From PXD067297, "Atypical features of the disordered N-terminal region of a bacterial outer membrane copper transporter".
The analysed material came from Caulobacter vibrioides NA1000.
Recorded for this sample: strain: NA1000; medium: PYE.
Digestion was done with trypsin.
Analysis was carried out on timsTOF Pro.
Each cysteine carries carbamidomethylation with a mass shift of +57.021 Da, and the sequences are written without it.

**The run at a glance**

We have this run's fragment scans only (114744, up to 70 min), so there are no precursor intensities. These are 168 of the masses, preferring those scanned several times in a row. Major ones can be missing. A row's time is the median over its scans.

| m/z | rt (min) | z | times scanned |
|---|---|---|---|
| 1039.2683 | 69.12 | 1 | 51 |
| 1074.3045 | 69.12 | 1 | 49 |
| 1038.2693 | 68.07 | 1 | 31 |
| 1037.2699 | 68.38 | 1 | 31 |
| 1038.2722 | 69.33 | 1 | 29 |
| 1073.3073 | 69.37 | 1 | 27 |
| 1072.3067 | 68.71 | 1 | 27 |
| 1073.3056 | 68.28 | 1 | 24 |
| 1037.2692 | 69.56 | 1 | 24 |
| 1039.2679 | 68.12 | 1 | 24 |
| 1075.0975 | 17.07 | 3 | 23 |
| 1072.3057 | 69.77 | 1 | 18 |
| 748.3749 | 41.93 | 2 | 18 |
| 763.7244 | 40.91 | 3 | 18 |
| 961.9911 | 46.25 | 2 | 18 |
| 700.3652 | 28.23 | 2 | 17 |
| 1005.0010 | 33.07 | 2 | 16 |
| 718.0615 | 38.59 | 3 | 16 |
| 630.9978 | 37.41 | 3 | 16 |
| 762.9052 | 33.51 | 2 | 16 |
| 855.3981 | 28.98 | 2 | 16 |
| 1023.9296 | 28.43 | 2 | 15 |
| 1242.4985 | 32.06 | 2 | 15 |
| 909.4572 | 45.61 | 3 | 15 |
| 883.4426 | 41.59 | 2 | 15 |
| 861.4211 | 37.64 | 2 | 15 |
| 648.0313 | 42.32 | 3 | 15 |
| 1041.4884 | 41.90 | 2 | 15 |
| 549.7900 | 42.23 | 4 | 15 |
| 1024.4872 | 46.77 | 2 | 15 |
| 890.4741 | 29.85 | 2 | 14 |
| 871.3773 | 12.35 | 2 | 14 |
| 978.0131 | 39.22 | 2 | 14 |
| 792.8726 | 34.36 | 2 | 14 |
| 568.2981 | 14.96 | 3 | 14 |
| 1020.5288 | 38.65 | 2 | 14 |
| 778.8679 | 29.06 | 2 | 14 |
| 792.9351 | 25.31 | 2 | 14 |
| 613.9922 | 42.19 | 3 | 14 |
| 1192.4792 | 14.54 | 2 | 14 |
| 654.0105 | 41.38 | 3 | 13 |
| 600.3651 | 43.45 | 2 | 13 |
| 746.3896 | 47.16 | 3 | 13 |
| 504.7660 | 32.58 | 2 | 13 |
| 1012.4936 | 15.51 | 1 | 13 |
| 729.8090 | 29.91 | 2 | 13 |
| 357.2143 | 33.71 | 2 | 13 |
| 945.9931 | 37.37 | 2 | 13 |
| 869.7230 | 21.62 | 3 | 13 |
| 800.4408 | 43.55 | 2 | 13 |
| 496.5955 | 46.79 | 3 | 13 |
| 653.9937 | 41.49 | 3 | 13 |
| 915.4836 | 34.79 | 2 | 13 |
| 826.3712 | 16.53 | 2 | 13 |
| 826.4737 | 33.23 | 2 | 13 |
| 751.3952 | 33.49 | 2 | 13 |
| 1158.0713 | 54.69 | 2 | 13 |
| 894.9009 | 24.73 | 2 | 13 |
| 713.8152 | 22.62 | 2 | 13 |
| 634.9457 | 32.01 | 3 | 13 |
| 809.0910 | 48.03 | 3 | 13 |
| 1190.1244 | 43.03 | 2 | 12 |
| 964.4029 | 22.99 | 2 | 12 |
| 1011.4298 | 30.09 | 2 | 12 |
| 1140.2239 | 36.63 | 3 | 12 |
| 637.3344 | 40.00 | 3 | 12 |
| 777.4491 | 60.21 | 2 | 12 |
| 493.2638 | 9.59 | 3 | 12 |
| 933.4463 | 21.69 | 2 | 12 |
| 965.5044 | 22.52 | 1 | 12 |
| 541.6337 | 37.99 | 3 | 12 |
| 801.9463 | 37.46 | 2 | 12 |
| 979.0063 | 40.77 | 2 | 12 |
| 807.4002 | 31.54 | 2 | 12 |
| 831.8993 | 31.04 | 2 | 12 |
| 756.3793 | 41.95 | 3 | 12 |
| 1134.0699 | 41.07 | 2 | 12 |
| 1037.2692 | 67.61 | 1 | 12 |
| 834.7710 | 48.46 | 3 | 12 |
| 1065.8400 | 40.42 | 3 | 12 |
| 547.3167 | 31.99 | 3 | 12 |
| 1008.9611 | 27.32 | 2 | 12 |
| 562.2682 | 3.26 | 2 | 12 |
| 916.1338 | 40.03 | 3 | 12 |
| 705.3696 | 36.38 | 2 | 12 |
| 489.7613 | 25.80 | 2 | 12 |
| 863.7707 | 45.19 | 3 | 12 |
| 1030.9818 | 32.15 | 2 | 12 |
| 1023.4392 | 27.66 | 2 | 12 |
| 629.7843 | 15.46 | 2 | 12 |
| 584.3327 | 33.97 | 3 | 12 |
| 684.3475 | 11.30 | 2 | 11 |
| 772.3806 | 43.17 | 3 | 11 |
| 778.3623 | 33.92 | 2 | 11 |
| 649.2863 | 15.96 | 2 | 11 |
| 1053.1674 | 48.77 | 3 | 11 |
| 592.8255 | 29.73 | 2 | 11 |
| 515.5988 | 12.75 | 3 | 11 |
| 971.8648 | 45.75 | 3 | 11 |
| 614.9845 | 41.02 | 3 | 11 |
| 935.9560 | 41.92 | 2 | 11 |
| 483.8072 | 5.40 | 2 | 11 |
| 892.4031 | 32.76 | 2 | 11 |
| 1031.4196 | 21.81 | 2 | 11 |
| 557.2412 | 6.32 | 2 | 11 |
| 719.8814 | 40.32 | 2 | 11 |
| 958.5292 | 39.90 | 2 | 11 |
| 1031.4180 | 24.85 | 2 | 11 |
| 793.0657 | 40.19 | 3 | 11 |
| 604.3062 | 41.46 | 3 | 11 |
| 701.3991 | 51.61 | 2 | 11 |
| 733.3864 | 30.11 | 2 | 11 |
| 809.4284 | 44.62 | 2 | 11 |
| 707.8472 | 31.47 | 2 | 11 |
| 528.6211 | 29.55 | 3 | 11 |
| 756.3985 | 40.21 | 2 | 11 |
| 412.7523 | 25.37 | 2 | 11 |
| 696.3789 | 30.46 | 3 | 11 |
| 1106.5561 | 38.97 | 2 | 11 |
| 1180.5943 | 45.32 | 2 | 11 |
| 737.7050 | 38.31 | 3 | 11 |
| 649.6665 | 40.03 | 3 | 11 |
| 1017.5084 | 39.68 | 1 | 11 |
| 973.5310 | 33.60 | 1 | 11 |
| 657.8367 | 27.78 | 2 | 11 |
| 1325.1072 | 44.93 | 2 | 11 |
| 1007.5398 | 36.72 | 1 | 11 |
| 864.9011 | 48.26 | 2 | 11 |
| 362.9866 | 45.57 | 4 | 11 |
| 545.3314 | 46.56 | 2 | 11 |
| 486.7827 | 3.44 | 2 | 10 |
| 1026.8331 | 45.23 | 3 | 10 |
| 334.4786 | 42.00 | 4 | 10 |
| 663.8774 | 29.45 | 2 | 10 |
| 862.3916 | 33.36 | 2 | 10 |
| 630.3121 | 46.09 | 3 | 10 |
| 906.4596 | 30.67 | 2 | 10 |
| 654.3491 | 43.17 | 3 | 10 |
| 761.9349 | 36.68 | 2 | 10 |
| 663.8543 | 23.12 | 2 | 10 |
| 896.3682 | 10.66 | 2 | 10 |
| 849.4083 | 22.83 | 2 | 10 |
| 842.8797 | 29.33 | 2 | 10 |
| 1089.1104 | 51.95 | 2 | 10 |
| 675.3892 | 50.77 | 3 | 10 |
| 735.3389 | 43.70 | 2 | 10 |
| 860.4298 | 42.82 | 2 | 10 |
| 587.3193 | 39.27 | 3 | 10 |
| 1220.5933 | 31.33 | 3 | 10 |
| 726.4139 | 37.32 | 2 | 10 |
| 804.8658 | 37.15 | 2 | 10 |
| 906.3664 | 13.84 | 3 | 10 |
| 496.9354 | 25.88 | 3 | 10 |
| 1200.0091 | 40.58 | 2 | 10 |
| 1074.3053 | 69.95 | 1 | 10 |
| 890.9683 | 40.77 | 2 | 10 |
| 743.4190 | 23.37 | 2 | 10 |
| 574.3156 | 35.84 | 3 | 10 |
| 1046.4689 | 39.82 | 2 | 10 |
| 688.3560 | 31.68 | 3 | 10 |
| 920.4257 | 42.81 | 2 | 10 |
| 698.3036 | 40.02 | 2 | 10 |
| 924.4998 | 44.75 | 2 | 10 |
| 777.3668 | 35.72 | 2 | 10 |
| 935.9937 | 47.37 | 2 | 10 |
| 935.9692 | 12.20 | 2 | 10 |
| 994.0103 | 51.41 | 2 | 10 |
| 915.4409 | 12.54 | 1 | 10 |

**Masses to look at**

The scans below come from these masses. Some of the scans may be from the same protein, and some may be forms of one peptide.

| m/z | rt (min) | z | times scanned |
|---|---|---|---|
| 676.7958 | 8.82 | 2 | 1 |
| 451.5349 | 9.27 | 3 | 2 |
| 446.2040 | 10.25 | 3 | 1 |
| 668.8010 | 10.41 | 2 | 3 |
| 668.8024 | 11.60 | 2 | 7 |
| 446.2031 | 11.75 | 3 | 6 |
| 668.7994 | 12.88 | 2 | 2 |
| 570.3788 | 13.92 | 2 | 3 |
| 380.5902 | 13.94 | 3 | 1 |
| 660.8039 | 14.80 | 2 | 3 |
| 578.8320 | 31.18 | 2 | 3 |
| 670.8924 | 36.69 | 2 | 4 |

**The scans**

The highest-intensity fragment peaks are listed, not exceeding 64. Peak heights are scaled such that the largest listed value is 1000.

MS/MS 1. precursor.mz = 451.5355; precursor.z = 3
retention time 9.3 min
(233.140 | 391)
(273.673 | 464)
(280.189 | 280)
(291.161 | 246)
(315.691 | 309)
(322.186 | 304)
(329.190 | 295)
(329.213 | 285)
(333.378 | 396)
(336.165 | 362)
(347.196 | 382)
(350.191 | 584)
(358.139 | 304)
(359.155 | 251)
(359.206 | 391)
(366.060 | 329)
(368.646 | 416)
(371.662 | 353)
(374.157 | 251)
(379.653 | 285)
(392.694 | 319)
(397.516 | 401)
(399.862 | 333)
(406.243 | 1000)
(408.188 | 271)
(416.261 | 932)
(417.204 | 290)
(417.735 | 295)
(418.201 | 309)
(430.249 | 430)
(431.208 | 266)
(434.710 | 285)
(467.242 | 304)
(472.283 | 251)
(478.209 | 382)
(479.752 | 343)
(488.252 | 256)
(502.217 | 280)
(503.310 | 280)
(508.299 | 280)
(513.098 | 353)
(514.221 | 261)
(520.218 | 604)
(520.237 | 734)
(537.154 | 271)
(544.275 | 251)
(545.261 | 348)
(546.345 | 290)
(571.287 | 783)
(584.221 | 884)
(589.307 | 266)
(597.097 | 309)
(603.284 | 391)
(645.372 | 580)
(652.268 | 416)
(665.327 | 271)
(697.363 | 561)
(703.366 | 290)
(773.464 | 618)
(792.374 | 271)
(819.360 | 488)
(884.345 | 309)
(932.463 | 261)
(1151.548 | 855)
Best hit: M[+15.9949]PPKPAMSGM[+15.9949]HH - moderate, 80%; else MPPKPAM[+15.9949]SGM[+15.9949]HH - very low, 10%
The site of the modification is ambiguous.
Source protein: Copper(I)-binding protein (CCNA_03617, A0A0H3CFF5)
Peak labels for the leading candidate:
b_4-CH4SO: 406.243
y_5: 584.221
y_8-CH4SO: 819.360
y_11 2+: 603.284
y_6 2+: 358.139

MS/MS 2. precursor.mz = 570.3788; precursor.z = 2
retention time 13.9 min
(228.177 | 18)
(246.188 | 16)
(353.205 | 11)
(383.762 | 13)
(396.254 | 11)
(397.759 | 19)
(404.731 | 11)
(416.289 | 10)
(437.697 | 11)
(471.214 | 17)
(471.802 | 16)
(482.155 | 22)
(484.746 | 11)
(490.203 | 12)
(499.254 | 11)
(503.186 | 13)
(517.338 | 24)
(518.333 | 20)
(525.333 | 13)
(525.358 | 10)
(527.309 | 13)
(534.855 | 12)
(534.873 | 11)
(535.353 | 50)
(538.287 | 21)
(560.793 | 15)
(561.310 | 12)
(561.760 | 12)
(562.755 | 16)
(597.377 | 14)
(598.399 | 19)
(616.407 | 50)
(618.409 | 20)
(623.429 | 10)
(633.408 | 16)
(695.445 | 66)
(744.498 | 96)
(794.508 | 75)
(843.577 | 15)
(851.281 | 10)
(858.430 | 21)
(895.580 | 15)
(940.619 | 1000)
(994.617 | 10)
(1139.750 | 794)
Best hit: AKPVKVTAVVK - very high, 99%
Source protein: Copper(I)-binding protein (CCNA_03617, A0A0H3CFF5)
Peak labels:
y_9: 940.619
parent: 1139.750
y_7: 744.498
y_6: 616.407
y_5: 517.338
y_6-H2O: 598.399
y_8: 843.577
y_10 2+: 534.855
b_4: 396.254
b_6: 623.429
y_4: 416.289

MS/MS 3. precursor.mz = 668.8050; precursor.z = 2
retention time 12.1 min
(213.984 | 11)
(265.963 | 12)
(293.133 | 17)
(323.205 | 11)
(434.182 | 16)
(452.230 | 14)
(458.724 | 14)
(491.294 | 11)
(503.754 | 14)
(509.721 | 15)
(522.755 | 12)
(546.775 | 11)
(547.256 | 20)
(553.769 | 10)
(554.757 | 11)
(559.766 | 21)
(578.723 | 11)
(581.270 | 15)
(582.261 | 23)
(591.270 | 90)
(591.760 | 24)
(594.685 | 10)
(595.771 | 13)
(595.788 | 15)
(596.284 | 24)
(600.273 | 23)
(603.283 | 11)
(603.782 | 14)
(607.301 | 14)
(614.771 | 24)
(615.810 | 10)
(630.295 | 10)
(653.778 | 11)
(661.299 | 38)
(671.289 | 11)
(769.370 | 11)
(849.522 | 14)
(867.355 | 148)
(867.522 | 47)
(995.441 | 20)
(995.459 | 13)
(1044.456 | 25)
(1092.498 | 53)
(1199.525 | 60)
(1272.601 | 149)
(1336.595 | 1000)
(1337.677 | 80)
Best hit: M[+15.9949]PPKPAMSGMHH - very high, 99%
Source protein: Copper(I)-binding protein (CCNA_03617, A0A0H3CFF5)
Peak labels:
parent: 1336.595
y_8: 867.355
b_11 2+: 591.270
y_10: 1092.498
b_10: 1044.456
b_11-H2O 2+: 582.261
y_2: 293.133
y_8 2+: 434.182
b_4-H2O: 452.230
y_9: 995.459
b_7: 769.370

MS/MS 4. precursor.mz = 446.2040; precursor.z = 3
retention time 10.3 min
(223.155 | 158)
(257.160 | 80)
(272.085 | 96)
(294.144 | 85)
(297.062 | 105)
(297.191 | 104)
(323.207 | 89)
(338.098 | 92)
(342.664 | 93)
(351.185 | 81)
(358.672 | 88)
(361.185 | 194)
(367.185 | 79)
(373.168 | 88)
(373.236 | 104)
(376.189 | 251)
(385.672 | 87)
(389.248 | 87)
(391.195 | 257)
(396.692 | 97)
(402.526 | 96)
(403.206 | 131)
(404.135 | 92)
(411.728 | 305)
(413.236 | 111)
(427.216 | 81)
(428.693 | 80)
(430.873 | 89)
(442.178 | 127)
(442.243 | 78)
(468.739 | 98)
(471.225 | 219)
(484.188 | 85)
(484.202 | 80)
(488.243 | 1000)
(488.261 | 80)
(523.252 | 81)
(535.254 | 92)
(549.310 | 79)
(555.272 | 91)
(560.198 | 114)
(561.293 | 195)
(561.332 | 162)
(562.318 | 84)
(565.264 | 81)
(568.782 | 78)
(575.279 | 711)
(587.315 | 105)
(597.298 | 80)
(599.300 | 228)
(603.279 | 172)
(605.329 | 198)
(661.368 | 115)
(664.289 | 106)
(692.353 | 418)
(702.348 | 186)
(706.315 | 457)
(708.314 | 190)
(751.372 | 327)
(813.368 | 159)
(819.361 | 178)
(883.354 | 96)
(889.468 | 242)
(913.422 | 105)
Best hit: MPPKPAM[+15.9949]SGMHH - low, 60%; else MPPKPAMSGM[+15.9949]HH - very low, 25%
The site of the modification is ambiguous.
Source protein: Copper(I)-binding protein (CCNA_03617, A0A0H3CFF5)
Peak labels for the leading candidate:
b_7-H2O: 751.372
b_7-H2O 2+: 376.189
y_8-CH4SO: 819.361
y_11 2+: 603.279
y_8 2+: 442.178
b_9: 913.422
y_11 3+: 402.526
y_8: 883.354

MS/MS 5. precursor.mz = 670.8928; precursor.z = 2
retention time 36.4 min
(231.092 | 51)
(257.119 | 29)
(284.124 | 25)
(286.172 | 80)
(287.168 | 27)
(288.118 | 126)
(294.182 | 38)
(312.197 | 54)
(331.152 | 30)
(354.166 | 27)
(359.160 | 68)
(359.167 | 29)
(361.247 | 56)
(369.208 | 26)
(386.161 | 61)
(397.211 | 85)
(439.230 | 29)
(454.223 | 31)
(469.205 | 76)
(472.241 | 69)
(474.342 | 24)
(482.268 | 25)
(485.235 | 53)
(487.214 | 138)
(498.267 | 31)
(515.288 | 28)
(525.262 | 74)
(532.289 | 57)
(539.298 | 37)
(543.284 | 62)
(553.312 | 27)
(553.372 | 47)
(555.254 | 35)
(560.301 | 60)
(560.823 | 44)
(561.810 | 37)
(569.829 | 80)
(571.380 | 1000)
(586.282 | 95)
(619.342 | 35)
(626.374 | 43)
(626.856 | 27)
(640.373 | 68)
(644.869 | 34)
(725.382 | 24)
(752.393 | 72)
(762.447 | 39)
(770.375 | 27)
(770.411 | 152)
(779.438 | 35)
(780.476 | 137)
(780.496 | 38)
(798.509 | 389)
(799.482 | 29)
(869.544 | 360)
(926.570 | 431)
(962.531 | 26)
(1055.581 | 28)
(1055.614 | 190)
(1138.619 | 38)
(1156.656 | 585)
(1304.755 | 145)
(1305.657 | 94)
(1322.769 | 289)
Best hit: ALTEGAQVPLTLK - very high, 99%
Source protein: Copper(I)-binding protein (CCNA_03617, A0A0H3CFF5)
Peak labels:
y_5: 571.380
y_11: 1156.656
y_9: 926.570
y_7: 798.509
y_8: 869.544
y_10: 1055.614
b_8: 770.411
int(TEG): 288.118
b_4-H2O: 397.211
b_3: 286.172
y_11-H2O 2+: 569.829
b_6-H2O: 525.262
b_8-H2O: 752.393
b_5: 472.241
int(TEGA): 359.160
b_6: 543.284
y_3: 361.247
y_5-H2O: 553.372
y_12-H2O 2+: 626.374
y_7-H2O: 780.496
b_5-H2O: 454.223
y_12-NH3 2+: 626.856
b_10-H2O: 962.531

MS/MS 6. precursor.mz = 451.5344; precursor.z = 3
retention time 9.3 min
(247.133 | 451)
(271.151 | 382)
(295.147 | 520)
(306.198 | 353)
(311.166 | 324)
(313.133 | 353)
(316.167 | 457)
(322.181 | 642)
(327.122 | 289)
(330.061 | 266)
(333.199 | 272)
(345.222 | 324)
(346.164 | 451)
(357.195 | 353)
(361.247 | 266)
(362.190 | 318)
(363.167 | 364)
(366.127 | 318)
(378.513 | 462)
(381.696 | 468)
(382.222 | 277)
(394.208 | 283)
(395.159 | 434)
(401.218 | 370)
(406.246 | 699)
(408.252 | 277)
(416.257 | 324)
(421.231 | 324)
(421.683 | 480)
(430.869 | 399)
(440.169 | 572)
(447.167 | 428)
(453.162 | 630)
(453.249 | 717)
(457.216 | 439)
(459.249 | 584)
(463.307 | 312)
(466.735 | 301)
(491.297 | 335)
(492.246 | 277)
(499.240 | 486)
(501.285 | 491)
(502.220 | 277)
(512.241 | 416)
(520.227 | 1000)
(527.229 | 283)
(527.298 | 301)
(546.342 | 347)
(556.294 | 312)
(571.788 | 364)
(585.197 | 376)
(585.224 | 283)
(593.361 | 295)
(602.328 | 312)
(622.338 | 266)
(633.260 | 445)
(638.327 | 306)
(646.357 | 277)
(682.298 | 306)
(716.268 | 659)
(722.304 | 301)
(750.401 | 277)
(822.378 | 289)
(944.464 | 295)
Best hit: MPPKPAM[+15.9949]SGM[+15.9949]HH - low, 50%
Source protein: Copper(I)-binding protein (CCNA_03617, A0A0H3CFF5), if the peptide is right
Peak labels:
y_5-CH4SO: 520.227
y_3: 440.169
b_9 2+: 457.216
y_6 2+: 366.127
b_6: 622.338

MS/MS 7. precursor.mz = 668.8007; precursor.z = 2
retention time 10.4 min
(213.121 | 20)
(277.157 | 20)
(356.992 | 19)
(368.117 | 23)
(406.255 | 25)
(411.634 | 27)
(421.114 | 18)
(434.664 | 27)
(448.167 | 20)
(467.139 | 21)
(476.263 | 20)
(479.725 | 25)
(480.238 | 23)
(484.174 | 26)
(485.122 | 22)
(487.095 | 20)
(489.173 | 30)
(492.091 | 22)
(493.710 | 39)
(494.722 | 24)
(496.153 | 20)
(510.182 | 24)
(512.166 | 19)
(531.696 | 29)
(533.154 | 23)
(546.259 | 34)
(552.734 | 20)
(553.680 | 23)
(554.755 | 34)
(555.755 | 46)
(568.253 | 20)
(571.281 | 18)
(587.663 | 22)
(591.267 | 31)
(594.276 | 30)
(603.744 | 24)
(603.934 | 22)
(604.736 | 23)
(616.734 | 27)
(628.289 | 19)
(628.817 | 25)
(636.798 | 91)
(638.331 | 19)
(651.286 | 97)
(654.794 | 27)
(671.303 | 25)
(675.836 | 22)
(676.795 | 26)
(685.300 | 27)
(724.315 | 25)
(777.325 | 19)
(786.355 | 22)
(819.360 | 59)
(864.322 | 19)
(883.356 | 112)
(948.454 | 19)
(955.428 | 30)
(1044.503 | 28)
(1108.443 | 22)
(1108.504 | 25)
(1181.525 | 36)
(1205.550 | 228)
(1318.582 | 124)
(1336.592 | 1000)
Best hit: MPPKPAM[+15.9949]SGMHH - low, 60%; else MPPKPAMSGM[+15.9949]HH - very low, 25%
The site of the modification is ambiguous.
Source protein: Copper(I)-binding protein (CCNA_03617, A0A0H3CFF5)
Peak labels for the leading candidate:
parent: 1336.592
y_11: 1205.550
y_8: 883.356
parent-CH4SO 2+: 636.798
y_8-CH4SO: 819.360
b_11: 1181.525
y_10 2+: 554.755
b_11 2+: 591.267
y_11-H2O 2+: 594.276
y_10-CH4SO: 1044.503
y_10: 1108.504

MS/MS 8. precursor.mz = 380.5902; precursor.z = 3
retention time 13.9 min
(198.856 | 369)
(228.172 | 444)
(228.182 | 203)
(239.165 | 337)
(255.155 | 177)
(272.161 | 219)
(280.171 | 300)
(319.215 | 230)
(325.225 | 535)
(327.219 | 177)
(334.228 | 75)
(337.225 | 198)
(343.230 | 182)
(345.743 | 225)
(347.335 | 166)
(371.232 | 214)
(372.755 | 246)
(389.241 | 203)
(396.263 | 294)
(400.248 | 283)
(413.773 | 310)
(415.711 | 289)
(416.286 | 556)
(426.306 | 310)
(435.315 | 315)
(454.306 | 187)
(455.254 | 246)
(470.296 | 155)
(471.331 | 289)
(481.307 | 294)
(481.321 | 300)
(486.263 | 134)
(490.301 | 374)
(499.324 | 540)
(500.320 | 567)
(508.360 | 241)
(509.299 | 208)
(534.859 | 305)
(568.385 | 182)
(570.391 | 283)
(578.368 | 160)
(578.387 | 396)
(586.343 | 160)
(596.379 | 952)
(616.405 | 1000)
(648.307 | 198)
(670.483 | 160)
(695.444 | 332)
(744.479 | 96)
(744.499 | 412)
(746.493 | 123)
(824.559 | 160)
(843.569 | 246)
The same neutral mass as scan 2, in a different charge state and at about the same time. Shared peaks include scan 2's b_4, y_4, y_6, y_7, y_8 and y_10 2+.
Best hit: AKPVKVTAVVK - very high, 98%
Source protein: Copper(I)-binding protein (CCNA_03617, A0A0H3CFF5)
Peak labels:
y_6: 616.405
int(PVKVTA): 596.379
y_4: 416.286
y_5-H2O: 499.324
int(KPV): 325.225
y_2-H2O: 228.172
y_7: 744.499
y_8-NH3 2+: 413.773
y_10 2+: 534.859
b_3-NH3: 280.171
b_4: 396.263
y_7 2+: 372.755
y_8: 843.569
int(VTA): 272.161
int(VTAV): 371.232

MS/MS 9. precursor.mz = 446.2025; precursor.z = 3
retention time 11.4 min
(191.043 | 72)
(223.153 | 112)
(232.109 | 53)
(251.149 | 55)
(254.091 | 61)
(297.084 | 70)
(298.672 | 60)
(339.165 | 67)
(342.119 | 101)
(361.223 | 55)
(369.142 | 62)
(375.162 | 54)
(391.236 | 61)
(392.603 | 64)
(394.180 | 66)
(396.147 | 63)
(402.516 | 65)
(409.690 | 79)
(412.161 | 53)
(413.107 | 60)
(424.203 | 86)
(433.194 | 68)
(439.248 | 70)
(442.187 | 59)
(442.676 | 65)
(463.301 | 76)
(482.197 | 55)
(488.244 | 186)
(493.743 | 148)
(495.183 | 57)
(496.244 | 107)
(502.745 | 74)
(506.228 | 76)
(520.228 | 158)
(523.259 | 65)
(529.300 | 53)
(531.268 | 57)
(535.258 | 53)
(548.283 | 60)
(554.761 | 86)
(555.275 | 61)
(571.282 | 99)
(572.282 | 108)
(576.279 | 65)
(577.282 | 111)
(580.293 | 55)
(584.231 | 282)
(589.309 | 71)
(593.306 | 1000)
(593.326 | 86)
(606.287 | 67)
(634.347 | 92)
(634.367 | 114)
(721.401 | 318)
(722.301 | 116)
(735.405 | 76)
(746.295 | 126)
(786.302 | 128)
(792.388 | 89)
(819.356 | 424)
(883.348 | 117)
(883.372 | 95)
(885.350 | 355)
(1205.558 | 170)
Best hit: MPPKPAMSGM[+15.9949]HH - high, 85%
Source protein: Copper(I)-binding protein (CCNA_03617, A0A0H3CFF5)
Peak labels:
y_8-CH4SO: 819.356
y_5: 584.231
y_11: 1205.558
y_5-CH4SO: 520.228
y_7: 786.302
y_8: 883.348
y_7-CH4SO: 722.301
y_10 2+: 554.761
y_9 2+: 506.228
y_4-CH4SO: 433.194
y_8 2+: 442.187

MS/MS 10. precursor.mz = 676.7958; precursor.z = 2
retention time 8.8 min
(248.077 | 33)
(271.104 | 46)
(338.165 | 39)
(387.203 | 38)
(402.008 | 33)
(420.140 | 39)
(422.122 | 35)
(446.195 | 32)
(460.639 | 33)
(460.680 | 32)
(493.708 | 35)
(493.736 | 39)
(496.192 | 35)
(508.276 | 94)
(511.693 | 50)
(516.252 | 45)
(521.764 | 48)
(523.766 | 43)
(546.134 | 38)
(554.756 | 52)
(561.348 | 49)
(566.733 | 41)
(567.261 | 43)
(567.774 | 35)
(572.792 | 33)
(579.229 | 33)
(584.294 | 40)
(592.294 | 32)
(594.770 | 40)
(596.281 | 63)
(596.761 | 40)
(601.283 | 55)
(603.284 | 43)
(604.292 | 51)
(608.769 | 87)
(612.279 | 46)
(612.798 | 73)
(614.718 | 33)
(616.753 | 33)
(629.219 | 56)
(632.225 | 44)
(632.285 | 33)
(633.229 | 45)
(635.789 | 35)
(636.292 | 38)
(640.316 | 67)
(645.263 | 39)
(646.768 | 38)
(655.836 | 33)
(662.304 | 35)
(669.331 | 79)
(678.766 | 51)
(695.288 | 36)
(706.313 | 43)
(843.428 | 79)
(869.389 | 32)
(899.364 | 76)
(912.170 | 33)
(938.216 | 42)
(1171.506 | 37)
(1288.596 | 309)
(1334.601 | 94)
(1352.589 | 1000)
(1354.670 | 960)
Best hit: M[+15.9949]PPKPAM[+15.9949]SGMHH - very low, 35%; else M[+15.9949]PPKPAMSGM[+15.9949]HH - very low, 25%
The site of the modification is ambiguous.
Source protein: Copper(I)-binding protein (CCNA_03617, A0A0H3CFF5), if the peptide is right
Peak labels for the leading candidate:
parent: 1352.589
y_10 2+: 554.756
y_11 2+: 603.284
y_11-NH3 2+: 594.770

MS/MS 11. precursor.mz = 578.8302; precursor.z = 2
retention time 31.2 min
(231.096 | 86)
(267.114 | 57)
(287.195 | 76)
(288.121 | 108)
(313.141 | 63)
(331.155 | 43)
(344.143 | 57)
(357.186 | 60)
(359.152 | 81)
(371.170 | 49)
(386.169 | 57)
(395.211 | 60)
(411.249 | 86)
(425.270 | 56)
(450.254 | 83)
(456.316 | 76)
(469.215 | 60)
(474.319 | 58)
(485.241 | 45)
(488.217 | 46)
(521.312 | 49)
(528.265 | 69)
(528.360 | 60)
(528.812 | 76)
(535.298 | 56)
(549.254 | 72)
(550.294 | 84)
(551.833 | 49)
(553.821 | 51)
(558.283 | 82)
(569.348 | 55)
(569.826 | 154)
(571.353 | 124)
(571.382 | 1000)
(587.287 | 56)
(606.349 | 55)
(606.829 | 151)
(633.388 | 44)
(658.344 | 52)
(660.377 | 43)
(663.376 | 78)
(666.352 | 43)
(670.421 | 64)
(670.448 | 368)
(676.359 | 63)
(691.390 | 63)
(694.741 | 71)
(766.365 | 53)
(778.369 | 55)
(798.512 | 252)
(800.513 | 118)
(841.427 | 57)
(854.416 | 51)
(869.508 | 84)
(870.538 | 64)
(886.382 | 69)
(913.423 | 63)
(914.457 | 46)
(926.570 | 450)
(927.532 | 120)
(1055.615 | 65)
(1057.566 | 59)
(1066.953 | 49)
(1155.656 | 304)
Relative to scan 5, the neutral mass is about 184.13 Da lighter. The peaks in common include scan 5's y_5, y_7, y_9 and y_10. Shifted by that mass: scan 5's b_5 to 288.121 (b_3 here), b_6 to 359.152 (b_4 here).
Best hit: TEGAQVPLTLK - very high, 99%
Source protein: Copper(I)-binding protein (CCNA_03617, A0A0H3CFF5)
Peak labels:
y_5: 571.382
y_9: 926.570
y_6: 670.448
y_7: 798.512
parent-H2O 2+: 569.826
b_3: 288.121
b_2: 231.096
b_4: 359.152
y_4-H2O: 456.316
y_10: 1055.615
int(EGAQ): 386.169

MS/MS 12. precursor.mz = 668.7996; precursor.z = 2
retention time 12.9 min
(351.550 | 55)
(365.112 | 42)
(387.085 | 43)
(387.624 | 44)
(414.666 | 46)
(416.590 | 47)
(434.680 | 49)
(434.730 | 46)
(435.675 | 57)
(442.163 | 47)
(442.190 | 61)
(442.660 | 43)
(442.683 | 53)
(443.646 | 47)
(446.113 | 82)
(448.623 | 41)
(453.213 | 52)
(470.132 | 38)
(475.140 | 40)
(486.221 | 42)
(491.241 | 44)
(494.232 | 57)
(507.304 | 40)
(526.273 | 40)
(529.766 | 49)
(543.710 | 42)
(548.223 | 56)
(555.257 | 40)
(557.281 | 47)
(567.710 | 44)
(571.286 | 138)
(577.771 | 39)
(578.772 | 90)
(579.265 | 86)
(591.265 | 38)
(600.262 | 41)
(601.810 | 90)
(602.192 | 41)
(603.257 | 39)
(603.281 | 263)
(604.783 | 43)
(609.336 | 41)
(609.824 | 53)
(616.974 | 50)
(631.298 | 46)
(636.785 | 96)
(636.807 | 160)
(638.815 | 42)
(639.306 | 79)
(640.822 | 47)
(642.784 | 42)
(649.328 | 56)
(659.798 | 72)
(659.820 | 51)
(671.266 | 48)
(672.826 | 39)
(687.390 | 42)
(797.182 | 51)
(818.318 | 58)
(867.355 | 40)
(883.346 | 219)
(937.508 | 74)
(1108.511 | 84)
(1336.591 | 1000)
Best hit: MPPKPAM[+15.9949]SGMHH - low, 55%; else MPPKPAMSGM[+15.9949]HH - very low, 35%
The site of the modification is ambiguous.
Source protein: Copper(I)-binding protein (CCNA_03617, A0A0H3CFF5)
Peak labels for the leading candidate:
parent: 1336.591
y_11 2+: 603.281
y_8: 883.346
parent-CH4SO 2+: 636.807
y_11-CH4SO 2+: 571.286
y_10: 1108.511
parent-H2O 2+: 659.798
b_11 2+: 591.265

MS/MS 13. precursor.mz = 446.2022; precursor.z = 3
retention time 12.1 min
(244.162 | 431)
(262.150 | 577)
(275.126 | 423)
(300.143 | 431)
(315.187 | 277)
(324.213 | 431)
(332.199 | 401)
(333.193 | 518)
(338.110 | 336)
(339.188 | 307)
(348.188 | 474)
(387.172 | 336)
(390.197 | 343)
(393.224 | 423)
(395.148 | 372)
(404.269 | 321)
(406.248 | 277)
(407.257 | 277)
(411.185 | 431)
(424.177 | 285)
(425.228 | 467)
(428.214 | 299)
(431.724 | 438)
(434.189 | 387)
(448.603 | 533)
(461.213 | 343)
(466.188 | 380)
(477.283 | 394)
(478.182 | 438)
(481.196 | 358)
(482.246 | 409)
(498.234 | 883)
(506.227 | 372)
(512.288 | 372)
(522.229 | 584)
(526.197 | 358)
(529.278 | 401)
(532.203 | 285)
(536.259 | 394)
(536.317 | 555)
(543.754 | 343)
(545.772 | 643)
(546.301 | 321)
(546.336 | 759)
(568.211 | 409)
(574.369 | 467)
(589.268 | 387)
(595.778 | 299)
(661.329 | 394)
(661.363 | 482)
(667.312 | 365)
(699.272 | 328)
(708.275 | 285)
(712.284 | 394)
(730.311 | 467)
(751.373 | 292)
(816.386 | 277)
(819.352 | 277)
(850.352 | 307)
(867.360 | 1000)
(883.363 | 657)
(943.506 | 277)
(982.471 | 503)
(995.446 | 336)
Same neutral mass as scan 3, in a different charge state and at about the same time. Recurring here: scan 3's y_8, y_8 2+ and y_9.
Best hit: M[+15.9949]PPKPAMSGMHH - high, 90%
Source protein: Copper(I)-binding protein (CCNA_03617, A0A0H3CFF5)
Peak labels:
y_8: 867.360
y_9 2+: 498.234
y_2-H2O: 275.126
y_8 2+: 434.189
y_4: 481.196
y_9: 995.446
y_6: 699.272
b_7-H2O: 751.373
y_3: 424.177
b_4-CH4SO: 406.248

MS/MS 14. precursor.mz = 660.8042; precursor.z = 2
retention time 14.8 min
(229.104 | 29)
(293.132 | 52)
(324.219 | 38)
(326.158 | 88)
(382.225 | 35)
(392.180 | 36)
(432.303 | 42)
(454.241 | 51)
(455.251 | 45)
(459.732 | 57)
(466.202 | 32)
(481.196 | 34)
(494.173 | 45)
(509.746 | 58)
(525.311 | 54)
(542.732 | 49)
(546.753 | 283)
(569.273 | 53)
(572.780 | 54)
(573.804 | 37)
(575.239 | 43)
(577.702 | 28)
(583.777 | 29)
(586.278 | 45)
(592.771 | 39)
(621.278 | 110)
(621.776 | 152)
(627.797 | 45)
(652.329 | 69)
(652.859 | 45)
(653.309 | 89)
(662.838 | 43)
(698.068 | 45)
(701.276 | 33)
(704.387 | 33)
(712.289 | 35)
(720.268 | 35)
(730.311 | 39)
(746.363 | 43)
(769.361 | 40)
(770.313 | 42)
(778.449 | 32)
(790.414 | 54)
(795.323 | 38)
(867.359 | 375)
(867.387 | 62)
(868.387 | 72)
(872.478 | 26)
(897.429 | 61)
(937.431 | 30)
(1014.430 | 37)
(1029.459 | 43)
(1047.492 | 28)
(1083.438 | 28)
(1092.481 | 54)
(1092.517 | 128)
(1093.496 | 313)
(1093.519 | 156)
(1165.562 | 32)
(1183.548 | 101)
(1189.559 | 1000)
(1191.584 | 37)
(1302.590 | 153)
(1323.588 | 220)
Against scan 9, this peptide measures about 15.99 Da lighter. Shifted by that mass, divided by the ion's charge: scan 9's y_7 to 770.313, y_8 to 867.359, y_10 2+ to 546.753, y_11 to 1189.559.
Best hit: MPPKPAMSGMHH - very high, 99%
Source protein: Copper(I)-binding protein (CCNA_03617, A0A0H3CFF5)
Peak labels:
y_11: 1189.559
y_8: 867.359
y_10 2+: 546.753
y_10 isotope: 1093.519
y_10: 1092.517
b_3: 326.158
b_9: 897.429
y_2: 293.132
b_4: 454.241
y_11-H2O 2+: 586.278
y_7: 770.313
y_4: 481.196
b_2: 229.104

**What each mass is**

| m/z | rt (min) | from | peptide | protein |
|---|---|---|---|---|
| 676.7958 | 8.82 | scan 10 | M[+15.9949]PPKPAM[+15.9949]SGMHH (only a guess) | Copper(I)-binding protein (A0A0H3CFF5), if the peptide is right |
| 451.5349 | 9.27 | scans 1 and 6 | M[+15.9949]PPKPAMSGM[+15.9949]HH (site uncertain) | Copper(I)-binding protein (A0A0H3CFF5) |
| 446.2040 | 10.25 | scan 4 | MPPKPAM[+15.9949]SGMHH (site uncertain) | Copper(I)-binding protein (A0A0H3CFF5) |
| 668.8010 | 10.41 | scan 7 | MPPKPAM[+15.9949]SGMHH (site uncertain) | Copper(I)-binding protein (A0A0H3CFF5) |
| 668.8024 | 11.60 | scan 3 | M[+15.9949]PPKPAMSGMHH | Copper(I)-binding protein (A0A0H3CFF5) |
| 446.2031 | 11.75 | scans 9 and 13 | M[+15.9949]PPKPAMSGMHH | Copper(I)-binding protein (A0A0H3CFF5) |
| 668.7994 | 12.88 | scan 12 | MPPKPAM[+15.9949]SGMHH (site uncertain) | Copper(I)-binding protein (A0A0H3CFF5) |
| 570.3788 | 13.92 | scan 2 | AKPVKVTAVVK | Copper(I)-binding protein (A0A0H3CFF5) |
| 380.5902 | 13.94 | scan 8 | AKPVKVTAVVK | Copper(I)-binding protein (A0A0H3CFF5) |
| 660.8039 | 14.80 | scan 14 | MPPKPAMSGMHH | Copper(I)-binding protein (A0A0H3CFF5) |
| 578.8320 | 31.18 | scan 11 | TEGAQVPLTLK | Copper(I)-binding protein (A0A0H3CFF5) |
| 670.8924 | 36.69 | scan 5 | ALTEGAQVPLTLK | Copper(I)-binding protein (A0A0H3CFF5) |

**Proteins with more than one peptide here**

- Scans 1, 2, 3, 4, 5, 7, 8, 9, 11, 12, 13 and 14: 4 peptides of Copper(I)-binding protein (CCNA_03617, A0A0H3CFF5). These scans cover residues 113-125 and 129-151 of its 151 residues. Scans 6 and 10 may belong here too.